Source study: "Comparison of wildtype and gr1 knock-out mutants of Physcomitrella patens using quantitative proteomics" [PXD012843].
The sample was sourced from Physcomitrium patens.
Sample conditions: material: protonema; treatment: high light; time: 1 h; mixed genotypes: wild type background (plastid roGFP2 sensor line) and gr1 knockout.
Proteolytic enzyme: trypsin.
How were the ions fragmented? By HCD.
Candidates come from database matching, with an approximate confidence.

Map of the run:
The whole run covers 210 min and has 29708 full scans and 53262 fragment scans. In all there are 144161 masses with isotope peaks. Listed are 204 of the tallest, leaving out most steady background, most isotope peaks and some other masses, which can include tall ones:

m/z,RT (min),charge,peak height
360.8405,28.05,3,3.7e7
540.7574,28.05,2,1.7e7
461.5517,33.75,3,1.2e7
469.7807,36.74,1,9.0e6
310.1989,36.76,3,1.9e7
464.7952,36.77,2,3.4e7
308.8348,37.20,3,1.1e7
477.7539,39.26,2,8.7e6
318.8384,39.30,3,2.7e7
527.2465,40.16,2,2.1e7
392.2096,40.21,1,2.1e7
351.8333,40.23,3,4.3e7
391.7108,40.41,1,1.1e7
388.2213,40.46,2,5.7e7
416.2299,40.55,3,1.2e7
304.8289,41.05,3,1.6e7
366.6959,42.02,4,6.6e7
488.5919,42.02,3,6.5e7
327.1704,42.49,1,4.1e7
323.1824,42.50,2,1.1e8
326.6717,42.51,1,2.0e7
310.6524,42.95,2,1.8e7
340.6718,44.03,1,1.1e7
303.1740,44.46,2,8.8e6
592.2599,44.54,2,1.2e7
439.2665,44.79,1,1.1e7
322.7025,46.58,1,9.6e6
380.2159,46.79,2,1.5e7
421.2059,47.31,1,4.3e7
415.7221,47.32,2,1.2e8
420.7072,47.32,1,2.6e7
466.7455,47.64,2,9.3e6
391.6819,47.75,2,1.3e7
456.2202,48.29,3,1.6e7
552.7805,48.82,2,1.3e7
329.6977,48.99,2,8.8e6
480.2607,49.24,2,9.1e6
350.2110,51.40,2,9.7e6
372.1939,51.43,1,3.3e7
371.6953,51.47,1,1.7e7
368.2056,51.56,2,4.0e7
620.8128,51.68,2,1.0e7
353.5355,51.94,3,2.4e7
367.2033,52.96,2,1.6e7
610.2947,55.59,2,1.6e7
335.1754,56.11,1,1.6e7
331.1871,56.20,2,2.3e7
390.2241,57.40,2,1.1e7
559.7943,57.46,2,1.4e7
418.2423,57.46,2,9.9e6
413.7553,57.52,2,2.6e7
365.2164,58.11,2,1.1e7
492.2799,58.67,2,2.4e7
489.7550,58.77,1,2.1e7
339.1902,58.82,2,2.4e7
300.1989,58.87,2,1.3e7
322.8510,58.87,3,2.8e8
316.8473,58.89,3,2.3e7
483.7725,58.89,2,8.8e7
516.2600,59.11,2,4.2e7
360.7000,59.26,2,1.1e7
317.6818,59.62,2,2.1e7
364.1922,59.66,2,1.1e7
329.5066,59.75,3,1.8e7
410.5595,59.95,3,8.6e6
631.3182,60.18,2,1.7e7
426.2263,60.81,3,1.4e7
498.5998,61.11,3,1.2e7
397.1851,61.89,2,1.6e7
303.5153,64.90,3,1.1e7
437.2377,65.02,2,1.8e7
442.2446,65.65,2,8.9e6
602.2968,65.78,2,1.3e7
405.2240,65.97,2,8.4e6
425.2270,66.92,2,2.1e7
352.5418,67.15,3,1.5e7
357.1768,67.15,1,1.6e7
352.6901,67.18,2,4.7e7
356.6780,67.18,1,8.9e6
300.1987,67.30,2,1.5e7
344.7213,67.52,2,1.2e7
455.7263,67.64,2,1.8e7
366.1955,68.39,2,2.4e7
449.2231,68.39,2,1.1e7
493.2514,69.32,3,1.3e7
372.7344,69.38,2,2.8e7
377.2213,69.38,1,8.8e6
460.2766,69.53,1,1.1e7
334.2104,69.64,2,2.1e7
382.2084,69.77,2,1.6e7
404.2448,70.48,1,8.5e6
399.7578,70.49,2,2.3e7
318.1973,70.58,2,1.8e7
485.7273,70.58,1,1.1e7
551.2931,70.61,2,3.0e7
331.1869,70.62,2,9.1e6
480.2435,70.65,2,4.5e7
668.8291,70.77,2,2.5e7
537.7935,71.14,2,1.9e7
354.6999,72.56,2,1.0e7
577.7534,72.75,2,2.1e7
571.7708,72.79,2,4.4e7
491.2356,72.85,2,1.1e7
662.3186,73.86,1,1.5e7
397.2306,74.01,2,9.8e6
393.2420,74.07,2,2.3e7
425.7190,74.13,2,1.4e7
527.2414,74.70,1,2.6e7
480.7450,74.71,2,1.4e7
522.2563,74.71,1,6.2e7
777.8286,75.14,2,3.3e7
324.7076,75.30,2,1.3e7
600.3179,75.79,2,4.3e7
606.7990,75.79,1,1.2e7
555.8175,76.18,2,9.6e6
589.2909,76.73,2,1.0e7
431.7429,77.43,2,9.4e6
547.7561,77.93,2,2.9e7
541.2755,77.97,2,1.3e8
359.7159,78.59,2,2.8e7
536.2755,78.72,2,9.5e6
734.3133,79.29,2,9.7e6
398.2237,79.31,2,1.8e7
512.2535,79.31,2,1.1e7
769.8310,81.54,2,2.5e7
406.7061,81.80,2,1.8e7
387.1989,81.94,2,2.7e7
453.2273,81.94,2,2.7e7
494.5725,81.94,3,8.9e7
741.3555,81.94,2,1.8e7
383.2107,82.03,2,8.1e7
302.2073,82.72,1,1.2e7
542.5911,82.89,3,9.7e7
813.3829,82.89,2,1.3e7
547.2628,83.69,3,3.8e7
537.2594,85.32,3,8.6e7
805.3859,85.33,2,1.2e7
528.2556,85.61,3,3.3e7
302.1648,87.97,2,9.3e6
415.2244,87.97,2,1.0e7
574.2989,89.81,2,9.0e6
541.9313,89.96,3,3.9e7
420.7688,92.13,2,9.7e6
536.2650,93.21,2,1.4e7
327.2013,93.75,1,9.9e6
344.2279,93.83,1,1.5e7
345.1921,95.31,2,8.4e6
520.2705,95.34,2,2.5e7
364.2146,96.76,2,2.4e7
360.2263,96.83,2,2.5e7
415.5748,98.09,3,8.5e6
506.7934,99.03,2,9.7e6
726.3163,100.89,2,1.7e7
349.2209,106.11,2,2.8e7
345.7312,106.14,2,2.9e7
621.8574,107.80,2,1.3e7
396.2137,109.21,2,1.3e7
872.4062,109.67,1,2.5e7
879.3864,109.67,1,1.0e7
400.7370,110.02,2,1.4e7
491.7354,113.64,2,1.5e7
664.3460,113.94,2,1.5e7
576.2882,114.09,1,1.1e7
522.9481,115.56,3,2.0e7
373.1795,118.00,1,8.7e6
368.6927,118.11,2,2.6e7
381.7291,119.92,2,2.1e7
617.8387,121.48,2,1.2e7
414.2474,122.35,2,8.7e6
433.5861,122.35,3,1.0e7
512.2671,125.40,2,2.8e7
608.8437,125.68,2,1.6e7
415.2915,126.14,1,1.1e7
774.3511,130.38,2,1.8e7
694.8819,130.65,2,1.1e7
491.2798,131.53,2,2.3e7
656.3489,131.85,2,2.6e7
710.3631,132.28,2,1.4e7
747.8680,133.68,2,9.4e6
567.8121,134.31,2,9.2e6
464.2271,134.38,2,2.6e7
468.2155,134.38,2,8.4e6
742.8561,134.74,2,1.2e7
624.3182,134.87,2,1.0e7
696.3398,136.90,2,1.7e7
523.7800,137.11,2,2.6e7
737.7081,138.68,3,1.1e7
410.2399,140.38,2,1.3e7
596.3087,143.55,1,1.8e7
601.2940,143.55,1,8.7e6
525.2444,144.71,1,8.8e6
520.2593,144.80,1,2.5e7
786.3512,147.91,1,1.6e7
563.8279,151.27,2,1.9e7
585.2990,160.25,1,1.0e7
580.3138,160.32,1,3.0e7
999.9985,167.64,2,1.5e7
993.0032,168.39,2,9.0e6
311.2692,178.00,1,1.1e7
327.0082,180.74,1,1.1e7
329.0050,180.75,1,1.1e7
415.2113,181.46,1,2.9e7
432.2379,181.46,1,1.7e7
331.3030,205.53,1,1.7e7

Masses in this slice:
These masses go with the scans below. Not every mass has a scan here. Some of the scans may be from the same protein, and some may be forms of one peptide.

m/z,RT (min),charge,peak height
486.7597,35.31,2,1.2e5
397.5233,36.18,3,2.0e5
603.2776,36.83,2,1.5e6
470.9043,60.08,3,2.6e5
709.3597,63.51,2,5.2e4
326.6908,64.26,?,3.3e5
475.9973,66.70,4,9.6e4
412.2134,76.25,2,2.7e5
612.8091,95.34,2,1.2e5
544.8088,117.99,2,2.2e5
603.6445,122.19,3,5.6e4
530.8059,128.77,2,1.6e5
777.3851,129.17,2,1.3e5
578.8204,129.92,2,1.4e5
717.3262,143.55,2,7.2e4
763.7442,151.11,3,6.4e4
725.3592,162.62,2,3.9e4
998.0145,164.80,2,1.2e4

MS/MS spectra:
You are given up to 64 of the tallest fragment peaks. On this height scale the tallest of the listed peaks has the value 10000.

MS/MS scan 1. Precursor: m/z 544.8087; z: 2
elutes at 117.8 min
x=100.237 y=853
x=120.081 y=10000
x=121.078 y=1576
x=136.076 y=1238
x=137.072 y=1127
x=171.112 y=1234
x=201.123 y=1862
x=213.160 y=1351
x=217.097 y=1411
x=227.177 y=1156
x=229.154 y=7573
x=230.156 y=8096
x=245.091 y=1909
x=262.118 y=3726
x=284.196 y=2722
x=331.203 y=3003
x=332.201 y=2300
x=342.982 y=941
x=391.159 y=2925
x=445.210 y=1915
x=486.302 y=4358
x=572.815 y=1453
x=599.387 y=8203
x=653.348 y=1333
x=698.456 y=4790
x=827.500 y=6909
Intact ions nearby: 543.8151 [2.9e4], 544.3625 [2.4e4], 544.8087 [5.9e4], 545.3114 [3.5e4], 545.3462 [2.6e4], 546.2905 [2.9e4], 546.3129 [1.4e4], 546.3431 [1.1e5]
Interpretation: FNEVITRPL
Confidence: 99%
Other contenders: -
Source protein: 6,7-dimethyl-8-ribityllumazine synthase (LOC112278534, A9S7P9)
Matched peaks:
mz,ion
229.154,y2
486.302,y4
599.387,y5
698.456,y6
827.500,y7
262.118,b2
391.159,b3
245.091,b2-NH3
213.160,int(VI)
120.081,Imm-F

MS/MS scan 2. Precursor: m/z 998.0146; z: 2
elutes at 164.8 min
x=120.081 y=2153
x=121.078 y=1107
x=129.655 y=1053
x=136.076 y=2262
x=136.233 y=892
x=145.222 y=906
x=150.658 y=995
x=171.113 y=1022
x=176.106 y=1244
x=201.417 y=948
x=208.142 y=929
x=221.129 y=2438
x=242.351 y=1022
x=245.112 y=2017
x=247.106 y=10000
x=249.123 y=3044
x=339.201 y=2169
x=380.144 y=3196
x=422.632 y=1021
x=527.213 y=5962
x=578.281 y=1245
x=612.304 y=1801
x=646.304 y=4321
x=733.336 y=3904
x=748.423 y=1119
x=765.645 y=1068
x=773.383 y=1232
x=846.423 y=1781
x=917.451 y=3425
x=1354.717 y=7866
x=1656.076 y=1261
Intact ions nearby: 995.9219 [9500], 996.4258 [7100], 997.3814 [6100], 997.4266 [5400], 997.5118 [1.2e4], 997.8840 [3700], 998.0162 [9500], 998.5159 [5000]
Interpretation: FTYDIPLQVAISPEGESK selected as M+1
Confidence: 90%
Other contenders: -
Source protein: Fumarylacetoacetase (LOC112280837, A0A7I4DWH1)
Matched peaks:
mz,ion
646.304,y6
733.336,y7
846.423,y8
917.451,y9
1354.717,y13
249.123,b2
527.213,b4
221.129,a2
171.113,int(VA)
339.201,int(PLQ)
380.144,int(TYD)
120.081,Imm-F
136.076,Imm-Y

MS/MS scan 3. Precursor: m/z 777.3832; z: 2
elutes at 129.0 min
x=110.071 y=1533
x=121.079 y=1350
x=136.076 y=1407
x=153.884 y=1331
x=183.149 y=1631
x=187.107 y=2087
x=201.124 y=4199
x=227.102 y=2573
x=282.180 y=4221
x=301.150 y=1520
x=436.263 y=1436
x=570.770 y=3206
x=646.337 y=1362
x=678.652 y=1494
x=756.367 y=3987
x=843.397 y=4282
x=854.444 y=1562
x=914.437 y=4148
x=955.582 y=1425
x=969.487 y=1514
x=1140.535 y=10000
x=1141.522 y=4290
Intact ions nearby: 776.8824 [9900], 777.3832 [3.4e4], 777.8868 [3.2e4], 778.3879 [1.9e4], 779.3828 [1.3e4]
Interpretation: ISVNPEASGSGGFGFK
Confidence: 90%
Other contenders: -
Source protein: Choline transporter-like protein (LOC112276981, A0A2K1IF88)
Matched peaks:
mz,ion
756.367,y8
843.397,y9
914.437,y10
1140.535,y12
570.770,y12^2+
201.124,b2
282.180,b3-H2O
187.107,int(SV)
227.102,int(PE)
301.150,int(SVN)

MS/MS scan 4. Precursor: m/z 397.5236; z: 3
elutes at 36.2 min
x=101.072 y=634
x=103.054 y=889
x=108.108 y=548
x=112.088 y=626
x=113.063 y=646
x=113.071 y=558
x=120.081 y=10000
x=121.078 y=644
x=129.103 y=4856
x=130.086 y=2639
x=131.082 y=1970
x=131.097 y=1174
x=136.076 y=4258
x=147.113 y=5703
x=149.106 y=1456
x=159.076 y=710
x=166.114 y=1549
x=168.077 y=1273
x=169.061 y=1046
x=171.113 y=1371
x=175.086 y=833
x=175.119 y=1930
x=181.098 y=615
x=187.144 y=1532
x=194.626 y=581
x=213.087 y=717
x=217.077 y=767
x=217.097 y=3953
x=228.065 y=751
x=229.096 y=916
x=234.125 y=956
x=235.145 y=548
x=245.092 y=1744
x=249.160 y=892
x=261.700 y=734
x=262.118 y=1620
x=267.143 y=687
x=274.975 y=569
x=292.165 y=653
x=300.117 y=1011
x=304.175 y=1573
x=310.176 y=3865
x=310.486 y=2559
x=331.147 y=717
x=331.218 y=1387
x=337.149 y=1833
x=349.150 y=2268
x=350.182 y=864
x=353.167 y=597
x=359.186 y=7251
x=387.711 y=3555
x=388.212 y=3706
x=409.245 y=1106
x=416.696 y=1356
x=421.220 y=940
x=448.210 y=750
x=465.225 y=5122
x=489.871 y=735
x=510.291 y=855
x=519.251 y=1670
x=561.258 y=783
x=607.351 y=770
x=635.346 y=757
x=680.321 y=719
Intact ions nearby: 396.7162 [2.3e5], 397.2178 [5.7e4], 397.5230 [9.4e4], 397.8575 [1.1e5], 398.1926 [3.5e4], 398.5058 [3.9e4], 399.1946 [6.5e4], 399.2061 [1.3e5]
Interpretation: FNPDSPSDRR
Confidence: 99%
Other contenders: -
Source protein: Dolichyl-diphosphooligosaccharide--protein glycosyltransferase 48 kDa subunit (LOC112276933, A9SFI1)
Matched peaks:
mz,ion
175.119,y1
331.218,y2
166.114,y2^2+
267.143,y4^2+
359.186,y6^2+
416.696,y7^2+
465.225,y8^2+
310.486,y8^3+
262.118,b2
350.182,y6-H2O^2+
245.092,b2-NH3
234.125,a2
300.117,int(PDS)
112.088,Imm-R-NH3
120.081,Imm-F

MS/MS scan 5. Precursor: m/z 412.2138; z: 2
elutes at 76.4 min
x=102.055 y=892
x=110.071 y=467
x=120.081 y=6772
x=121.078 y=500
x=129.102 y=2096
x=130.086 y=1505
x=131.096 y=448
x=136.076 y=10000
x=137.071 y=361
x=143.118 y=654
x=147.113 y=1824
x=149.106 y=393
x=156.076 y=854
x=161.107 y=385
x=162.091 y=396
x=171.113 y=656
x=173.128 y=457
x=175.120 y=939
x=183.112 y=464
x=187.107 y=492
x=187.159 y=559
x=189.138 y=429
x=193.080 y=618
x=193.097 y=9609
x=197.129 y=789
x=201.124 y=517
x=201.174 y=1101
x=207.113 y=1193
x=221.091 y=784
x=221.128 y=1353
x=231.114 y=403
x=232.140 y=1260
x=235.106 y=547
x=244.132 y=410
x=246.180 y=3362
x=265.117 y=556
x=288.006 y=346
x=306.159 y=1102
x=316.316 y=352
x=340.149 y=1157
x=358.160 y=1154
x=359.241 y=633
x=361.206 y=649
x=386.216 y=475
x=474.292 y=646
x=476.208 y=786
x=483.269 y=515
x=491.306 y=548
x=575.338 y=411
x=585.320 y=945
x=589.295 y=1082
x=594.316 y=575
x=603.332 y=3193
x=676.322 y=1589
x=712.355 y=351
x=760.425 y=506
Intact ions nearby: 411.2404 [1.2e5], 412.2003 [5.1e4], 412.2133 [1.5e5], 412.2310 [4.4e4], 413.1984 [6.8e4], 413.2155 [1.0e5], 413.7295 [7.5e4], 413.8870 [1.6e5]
Interpretation: GYELDVK
Confidence: 99%
Other contenders: -
Source protein: Dolichyl-diphosphooligosaccharide--protein glycosyltransferase 48 kDa subunit (LOC112276933, A9SFI1)
Matched peaks:
mz,ion
147.113,y1
246.180,y2
361.206,y3
474.292,y4
603.332,y5
221.091,b2
129.102,y1-H2O
130.086,y1-NH3
585.320,y5-H2O
193.097,a2
340.149,int(ELD-H2O)
358.160,int(ELD)
102.055,Imm-E
136.076,Imm-Y

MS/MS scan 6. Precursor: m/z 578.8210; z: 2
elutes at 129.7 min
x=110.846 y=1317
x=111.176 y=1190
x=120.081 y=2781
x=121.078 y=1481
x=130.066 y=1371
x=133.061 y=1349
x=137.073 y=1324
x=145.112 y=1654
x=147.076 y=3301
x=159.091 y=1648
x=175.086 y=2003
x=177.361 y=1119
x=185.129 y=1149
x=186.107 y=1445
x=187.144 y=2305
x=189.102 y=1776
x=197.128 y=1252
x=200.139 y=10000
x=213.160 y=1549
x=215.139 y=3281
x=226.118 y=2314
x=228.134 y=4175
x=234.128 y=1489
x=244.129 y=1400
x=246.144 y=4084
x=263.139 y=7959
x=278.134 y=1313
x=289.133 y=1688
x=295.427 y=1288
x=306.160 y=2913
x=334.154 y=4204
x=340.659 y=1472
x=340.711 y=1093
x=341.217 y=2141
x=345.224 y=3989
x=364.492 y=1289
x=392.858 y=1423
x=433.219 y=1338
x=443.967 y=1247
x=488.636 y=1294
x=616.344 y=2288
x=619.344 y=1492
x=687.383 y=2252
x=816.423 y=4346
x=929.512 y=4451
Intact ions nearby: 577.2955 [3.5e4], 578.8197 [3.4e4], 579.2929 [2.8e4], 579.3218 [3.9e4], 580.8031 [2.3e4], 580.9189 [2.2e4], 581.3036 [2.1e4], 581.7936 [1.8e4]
Interpretation: NLIEAGVDGLR
Confidence: 99%
Other contenders: -
Source protein: Inosine-5'-monophosphate dehydrogenase (LOC112291295, A9TN21)
Matched peaks:
mz,ion
345.224,y3
616.344,y6
687.383,y7
816.423,y8
929.512,y9
228.134,b2
341.217,b3
200.139,a2

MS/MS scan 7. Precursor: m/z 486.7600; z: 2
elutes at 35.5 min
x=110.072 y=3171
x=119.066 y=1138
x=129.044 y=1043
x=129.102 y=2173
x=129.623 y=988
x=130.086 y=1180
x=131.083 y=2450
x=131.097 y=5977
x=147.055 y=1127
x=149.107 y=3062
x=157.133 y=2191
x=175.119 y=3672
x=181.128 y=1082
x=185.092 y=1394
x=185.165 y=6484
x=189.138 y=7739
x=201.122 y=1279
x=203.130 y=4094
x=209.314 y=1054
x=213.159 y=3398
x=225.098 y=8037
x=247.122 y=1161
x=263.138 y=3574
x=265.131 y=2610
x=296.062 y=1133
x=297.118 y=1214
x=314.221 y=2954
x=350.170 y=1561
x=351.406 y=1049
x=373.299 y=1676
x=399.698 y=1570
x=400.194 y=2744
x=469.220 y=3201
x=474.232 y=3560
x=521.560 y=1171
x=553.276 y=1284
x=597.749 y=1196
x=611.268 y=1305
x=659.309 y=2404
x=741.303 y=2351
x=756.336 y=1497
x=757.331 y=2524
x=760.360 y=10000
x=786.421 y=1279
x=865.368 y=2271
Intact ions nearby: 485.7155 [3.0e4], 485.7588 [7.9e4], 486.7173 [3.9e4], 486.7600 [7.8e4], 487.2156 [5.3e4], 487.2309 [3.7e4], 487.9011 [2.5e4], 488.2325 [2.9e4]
Interpretation: IVTGQPSDR
Confidence: 75%
Other contenders: -
Source protein: Apoptosis inhibitor 5 (LOC112280599, A0A7I4D9Z4), if the peptide is right
Matched peaks:
mz,ion
175.119,y1
474.232,y4
659.309,y6
760.360,y7
213.159,b2
185.165,a2

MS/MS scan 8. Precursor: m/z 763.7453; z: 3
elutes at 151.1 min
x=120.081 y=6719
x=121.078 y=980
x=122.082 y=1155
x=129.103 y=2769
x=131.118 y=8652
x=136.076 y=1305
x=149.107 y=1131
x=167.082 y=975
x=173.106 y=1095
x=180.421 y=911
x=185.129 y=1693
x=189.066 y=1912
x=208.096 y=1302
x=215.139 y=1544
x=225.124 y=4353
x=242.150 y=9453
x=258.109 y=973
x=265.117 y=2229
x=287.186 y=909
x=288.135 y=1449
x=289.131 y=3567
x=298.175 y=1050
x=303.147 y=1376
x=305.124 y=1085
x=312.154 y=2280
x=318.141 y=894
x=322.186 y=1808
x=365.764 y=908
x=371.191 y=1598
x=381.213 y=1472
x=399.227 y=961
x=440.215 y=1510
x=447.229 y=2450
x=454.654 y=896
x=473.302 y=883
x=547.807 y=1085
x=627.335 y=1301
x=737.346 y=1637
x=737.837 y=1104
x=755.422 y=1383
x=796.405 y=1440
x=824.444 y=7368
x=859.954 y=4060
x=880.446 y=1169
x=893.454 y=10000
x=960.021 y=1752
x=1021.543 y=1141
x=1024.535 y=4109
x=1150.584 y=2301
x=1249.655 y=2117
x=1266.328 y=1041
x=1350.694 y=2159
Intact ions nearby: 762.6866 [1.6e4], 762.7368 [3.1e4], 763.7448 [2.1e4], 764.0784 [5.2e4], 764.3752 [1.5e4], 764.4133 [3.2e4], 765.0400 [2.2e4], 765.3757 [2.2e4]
Interpretation: LQESLAPSLTVEKPPTFEFR
Confidence: 99%
Other contenders: -
Source protein: Uncharacterized protein (LOC112274246, A0A2K1IRE2)
Matched peaks:
mz,ion
322.186,y2
796.405,y6
893.454,y7
447.229,y7^2+
1021.543,y8
1150.584,y9
1249.655,y10
1350.694,y11
824.444,y14^2+
859.954,y15^2+
960.021,y17^2+
1024.535,y18^2+
242.150,b2
371.191,b3
225.124,b2-NH3
440.215,b4-H2O
185.129,int(LA)
215.139,int(LT)
258.109,int(QE)
298.175,int(PSL)
627.335,int(PSLTVE)
120.081,Imm-F

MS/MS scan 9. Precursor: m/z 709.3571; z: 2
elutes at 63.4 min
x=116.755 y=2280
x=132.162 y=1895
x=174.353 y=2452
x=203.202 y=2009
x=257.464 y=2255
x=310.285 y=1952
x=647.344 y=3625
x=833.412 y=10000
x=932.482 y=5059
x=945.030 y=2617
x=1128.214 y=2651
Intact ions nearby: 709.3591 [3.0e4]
Interpretation: IGGQEVGEGSVQTR selected as M+1
Confidence: 60%
Other contenders: -
Source protein: Protein kinase domain-containing protein (LOC112276100, A0A2K1IIU2), if the peptide is right
Matched peaks:
mz,ion
647.344,y6
833.412,y8
932.482,y9

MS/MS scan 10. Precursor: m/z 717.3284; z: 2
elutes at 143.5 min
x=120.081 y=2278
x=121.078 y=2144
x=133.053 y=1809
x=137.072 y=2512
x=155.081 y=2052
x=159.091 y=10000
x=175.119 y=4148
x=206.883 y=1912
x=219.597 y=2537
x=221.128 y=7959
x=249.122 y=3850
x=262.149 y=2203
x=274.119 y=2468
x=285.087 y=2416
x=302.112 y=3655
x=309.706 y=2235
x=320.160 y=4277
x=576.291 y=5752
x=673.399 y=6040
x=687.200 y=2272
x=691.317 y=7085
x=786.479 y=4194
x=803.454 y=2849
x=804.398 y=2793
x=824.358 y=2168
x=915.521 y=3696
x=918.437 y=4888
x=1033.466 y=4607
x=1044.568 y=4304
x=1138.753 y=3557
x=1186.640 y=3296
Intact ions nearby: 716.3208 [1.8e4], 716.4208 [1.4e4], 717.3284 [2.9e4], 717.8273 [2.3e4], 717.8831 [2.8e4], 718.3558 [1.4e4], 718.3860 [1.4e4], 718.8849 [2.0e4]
Interpretation: VDWDNIDWQSR
Confidence: 99%
Other contenders: -
Source protein: Sulfite oxidase (LOC112280833, A9T9U2)
Matched peaks:
mz,ion
175.119,y1
262.149,y2
576.291,y4
691.317,y5
804.398,y6
918.437,y7
1033.466,y8
159.091,Imm-W
Likely co-fragmented peptide: TFAAEEISAQVLR, charge 2, m/z 717.88; its peaks: b2 249.122, b3 320.160, y6 673.399, y7 786.479, y8 915.521, y9 1044.568, y11 1186.640

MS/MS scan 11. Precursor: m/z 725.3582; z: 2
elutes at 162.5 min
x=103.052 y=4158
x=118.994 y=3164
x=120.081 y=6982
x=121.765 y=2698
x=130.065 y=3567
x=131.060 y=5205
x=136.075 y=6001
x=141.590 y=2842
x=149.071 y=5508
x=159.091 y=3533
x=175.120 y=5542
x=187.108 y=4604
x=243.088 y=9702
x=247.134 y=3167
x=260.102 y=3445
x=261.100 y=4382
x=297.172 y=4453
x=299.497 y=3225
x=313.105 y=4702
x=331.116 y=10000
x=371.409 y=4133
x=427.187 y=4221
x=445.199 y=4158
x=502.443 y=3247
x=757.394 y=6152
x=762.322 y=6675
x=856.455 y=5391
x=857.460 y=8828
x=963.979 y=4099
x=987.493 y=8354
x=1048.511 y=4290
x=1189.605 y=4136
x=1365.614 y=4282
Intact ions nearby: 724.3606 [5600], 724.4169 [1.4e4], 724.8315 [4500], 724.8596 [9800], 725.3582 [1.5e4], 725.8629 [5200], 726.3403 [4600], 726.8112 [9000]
Interpretation: unknown

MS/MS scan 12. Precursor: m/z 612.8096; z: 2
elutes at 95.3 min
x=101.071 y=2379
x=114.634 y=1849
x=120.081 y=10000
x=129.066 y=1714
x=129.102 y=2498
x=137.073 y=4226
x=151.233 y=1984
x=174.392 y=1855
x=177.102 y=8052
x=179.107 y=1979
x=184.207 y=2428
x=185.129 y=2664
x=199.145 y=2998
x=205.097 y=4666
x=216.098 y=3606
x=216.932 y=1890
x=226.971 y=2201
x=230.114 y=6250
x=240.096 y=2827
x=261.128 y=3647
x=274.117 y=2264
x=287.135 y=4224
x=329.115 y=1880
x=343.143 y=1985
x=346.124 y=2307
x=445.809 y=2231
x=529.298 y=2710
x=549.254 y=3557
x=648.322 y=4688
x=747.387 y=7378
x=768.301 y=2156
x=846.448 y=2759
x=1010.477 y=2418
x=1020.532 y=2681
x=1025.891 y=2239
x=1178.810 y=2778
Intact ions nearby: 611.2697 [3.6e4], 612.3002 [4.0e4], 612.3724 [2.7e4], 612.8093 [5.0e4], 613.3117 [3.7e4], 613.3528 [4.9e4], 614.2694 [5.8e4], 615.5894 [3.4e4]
Interpretation: GFSSVVVTEDGK
Confidence: 90%
Other contenders: -
Source protein: Inosine-5'-monophosphate dehydrogenase (LOC112291295, A9TN21)
Matched peaks:
mz,ion
549.254,y5
648.322,y6
747.387,y7
846.448,y8
1020.532,y10
205.097,b2
129.102,y1-H2O
274.117,b3-H2O
177.102,a2
346.124,int(TED)
120.081,Imm-F

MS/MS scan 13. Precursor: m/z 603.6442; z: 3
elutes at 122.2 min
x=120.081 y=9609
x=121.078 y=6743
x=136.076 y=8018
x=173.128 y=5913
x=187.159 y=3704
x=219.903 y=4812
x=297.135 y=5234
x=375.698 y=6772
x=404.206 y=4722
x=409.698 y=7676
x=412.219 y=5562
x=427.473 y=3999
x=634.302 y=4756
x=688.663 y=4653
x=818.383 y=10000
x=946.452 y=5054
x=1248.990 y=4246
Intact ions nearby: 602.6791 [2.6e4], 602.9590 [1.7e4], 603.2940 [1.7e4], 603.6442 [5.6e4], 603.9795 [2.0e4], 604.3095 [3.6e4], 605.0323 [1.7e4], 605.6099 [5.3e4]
Interpretation: AYHALPPIGAPSLGSDDK
Confidence: 60%
Other contenders: -
Source protein: Inosine-5'-monophosphate dehydrogenase (LOC112291295, A9TN21), if the peptide is right
Matched peaks:
mz,ion
634.302,y6
818.383,y8
409.698,y8^2+
946.452,y10
375.698,b7^2+
136.076,Imm-Y

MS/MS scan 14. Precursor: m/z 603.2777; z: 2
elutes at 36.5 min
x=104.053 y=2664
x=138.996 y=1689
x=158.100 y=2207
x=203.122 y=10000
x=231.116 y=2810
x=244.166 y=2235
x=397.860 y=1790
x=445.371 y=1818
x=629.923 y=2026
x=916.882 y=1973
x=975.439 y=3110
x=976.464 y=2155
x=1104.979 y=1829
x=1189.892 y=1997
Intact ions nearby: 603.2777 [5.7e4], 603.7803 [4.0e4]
Interpretation: MVEGNDTNTPK
Confidence: 60%
Other contenders: -
Source protein: Uncharacterized protein (LOC112285917, A0A7I4EEG0), if the peptide is right
Matched peaks:
mz,ion
244.166,y2
975.439,y9
231.116,b2
203.122,a2
104.053,Imm-M

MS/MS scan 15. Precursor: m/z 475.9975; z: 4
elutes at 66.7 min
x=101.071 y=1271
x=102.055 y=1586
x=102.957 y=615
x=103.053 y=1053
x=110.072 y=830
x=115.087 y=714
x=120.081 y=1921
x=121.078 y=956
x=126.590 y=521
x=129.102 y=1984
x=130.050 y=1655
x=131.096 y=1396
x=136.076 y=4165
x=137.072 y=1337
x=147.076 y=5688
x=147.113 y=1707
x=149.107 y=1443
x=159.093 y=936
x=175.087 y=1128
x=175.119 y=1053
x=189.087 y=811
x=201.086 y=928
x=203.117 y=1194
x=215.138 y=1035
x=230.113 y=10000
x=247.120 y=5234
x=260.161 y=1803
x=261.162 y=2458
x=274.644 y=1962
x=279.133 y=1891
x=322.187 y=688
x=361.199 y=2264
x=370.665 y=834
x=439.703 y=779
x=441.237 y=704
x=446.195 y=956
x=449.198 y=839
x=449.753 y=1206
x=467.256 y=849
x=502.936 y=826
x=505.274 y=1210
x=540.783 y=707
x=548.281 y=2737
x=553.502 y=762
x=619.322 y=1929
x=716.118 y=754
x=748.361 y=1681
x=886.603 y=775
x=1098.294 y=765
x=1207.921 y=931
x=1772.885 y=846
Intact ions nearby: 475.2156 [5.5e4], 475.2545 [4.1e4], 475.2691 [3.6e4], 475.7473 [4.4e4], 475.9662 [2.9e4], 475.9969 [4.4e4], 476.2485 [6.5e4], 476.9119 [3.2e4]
Interpretation: KKPEETPAQAAEAPEFR selected as M+2
Confidence: 99%
Other contenders: -
Source protein: Signal recognition particle 14 kDa protein (LOC112274799, A0A2K1IM36)
Matched peaks:
mz,ion
175.119,y1
322.187,y2
548.281,y4
274.644,y4^2+
619.322,y5
748.361,y6
129.102,b2^2+
441.237,b8^2+
505.274,b9^2+
540.783,b10^2+
101.071,Imm-Q
102.055,Imm-E
120.081,Imm-F

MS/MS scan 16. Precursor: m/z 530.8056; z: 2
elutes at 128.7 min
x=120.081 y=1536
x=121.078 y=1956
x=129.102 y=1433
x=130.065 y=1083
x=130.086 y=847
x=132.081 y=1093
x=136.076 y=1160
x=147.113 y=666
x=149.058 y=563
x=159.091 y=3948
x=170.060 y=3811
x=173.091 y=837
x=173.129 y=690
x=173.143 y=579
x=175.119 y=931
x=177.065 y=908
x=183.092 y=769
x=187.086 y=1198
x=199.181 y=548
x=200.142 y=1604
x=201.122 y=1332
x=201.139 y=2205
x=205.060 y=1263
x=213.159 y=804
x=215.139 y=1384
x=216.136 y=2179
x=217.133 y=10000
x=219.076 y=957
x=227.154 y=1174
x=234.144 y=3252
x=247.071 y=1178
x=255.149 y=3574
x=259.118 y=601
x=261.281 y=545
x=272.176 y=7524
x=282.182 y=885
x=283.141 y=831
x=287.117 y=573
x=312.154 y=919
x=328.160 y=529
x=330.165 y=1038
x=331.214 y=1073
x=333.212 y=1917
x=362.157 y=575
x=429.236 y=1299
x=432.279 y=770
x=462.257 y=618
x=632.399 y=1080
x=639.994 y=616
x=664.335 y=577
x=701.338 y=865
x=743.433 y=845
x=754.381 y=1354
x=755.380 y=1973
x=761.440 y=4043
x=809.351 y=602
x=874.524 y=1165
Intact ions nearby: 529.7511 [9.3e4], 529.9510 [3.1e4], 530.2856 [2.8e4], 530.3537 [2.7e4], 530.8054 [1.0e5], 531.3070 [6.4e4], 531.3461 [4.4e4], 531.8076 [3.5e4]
Interpretation: WIESIVVSK
Confidence: 99%
Other contenders: -
Source protein: Sulfite oxidase (LOC112280833, A9T9U2)
Matched peaks:
mz,ion
147.113,y1
234.144,y2
333.212,y3
432.279,y4
632.399,y6
761.440,y7
874.524,y8
129.102,y1-H2O
130.086,y1-NH3
216.136,y2-H2O
743.433,y7-H2O
272.176,a2
312.154,int(IES-H2O)
330.165,int(IES)
429.236,int(ESIV)
159.091,Imm-W

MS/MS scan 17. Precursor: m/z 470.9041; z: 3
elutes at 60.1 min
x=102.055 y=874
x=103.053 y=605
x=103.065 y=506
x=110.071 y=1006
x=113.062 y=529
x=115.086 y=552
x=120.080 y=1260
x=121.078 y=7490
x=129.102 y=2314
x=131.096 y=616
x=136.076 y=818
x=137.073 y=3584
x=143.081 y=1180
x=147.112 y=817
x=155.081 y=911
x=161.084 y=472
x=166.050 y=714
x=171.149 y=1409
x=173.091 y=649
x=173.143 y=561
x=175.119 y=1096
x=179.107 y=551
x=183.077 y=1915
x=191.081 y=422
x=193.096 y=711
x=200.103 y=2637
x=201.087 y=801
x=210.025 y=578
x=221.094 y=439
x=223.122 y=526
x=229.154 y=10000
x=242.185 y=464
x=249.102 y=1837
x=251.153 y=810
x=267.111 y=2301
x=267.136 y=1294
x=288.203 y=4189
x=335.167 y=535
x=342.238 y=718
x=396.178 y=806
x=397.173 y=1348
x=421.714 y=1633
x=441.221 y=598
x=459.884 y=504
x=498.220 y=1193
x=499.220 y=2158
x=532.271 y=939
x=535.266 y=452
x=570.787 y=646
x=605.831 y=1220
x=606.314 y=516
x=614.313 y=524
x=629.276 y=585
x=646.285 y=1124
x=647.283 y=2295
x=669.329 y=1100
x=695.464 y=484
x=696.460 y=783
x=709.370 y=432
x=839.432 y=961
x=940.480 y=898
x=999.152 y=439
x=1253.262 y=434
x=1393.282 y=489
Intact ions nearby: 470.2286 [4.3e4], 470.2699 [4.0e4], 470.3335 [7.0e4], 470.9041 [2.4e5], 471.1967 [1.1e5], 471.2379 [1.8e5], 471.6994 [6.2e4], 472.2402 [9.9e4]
Interpretation: AQAAETGLHEDLR
Confidence: 99%
Other contenders: -
Source protein: Uncharacterized protein (LOC112274246, A0A2K1IRE2)
Matched peaks:
mz,ion
175.119,y1
288.203,y2
532.271,y4
669.329,y5
335.167,y5^2+
839.432,y7
940.480,y8
535.266,y9^2+
570.787,y10^2+
606.314,y11^2+
200.103,b2
183.077,b2-NH3
102.055,Imm-E
110.071,Imm-H

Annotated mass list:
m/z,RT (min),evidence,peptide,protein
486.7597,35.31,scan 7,IVTGQPSDR (uncertain),"Apoptosis inhibitor 5 (A0A7I4D9Z4), if the peptide is right"
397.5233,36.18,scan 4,FNPDSPSDRR,Dolichyl-diphosphooligosaccharide--protein glycosyltransferase 48 kDa subunit (A9SFI1)
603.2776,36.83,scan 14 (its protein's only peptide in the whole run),MVEGNDTNTPK (uncertain),"Uncharacterized protein (A0A7I4EEG0), if the peptide is right (rests on one peptide)"
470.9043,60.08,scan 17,AQAAETGLHEDLR,Uncharacterized protein (A0A2K1IRE2)
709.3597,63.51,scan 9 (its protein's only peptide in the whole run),IGGQEVGEGSVQTR selected as M+1 (uncertain),"Protein kinase domain-containing protein (A0A2K1IIU2), if the peptide is right (rests on one peptide)"
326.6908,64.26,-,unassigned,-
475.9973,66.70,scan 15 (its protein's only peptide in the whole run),KKPEETPAQAAEAPEFR selected as M+2,Signal recognition particle 14 kDa protein (A0A2K1IM36) (rests on one peptide)
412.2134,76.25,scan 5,GYELDVK,Dolichyl-diphosphooligosaccharide--protein glycosyltransferase 48 kDa subunit (A9SFI1)
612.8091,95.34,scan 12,GFSSVVVTEDGK,Inosine-5'-monophosphate dehydrogenase (A9TN21)
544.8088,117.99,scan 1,FNEVITRPL,"6,7-dimethyl-8-ribityllumazine synthase (A9S7P9)"
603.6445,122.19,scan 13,AYHALPPIGAPSLGSDDK (uncertain),"Inosine-5'-monophosphate dehydrogenase (A9TN21), if the peptide is right"
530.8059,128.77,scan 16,WIESIVVSK,Sulfite oxidase (A9T9U2)
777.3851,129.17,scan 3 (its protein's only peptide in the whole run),ISVNPEASGSGGFGFK,Choline transporter-like protein (A0A2K1IF88) (rests on one peptide)
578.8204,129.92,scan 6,NLIEAGVDGLR,Inosine-5'-monophosphate dehydrogenase (A9TN21)
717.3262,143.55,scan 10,VDWDNIDWQSR,Sulfite oxidase (A9T9U2)
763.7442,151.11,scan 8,LQESLAPSLTVEKPPTFEFR,Uncharacterized protein (A0A2K1IRE2)
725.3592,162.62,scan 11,unassigned,-
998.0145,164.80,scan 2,FTYDIPLQVAISPEGESK selected as M+1,Fumarylacetoacetase (A0A7I4DWH1)

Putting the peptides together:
- Scans 4 and 5: 2 peptides of Dolichyl-diphosphooligosaccharide--protein glycosyltransferase 48 kDa subunit (LOC112276933, A9SFI1). These scans cover residues 27-36 and 61-67 of its 441 residues.
- Scans 6 and 12: 2 peptides of Inosine-5'-monophosphate dehydrogenase (LOC112291295, A9TN21). These scans cover residues 134-145 and 307-317 of its 507 residues. Scan 13 may belong here too.
- Scans 8 and 17: 2 peptides of Uncharacterized protein (LOC112274246, A0A2K1IRE2). These scans cover residues 196-208 and 411-430 of its 924 residues.
- Scans 10 and 16: 2 peptides of Sulfite oxidase (LOC112280833, A9T9U2). These scans cover residues 227-235 and 254-264 of its 400 residues.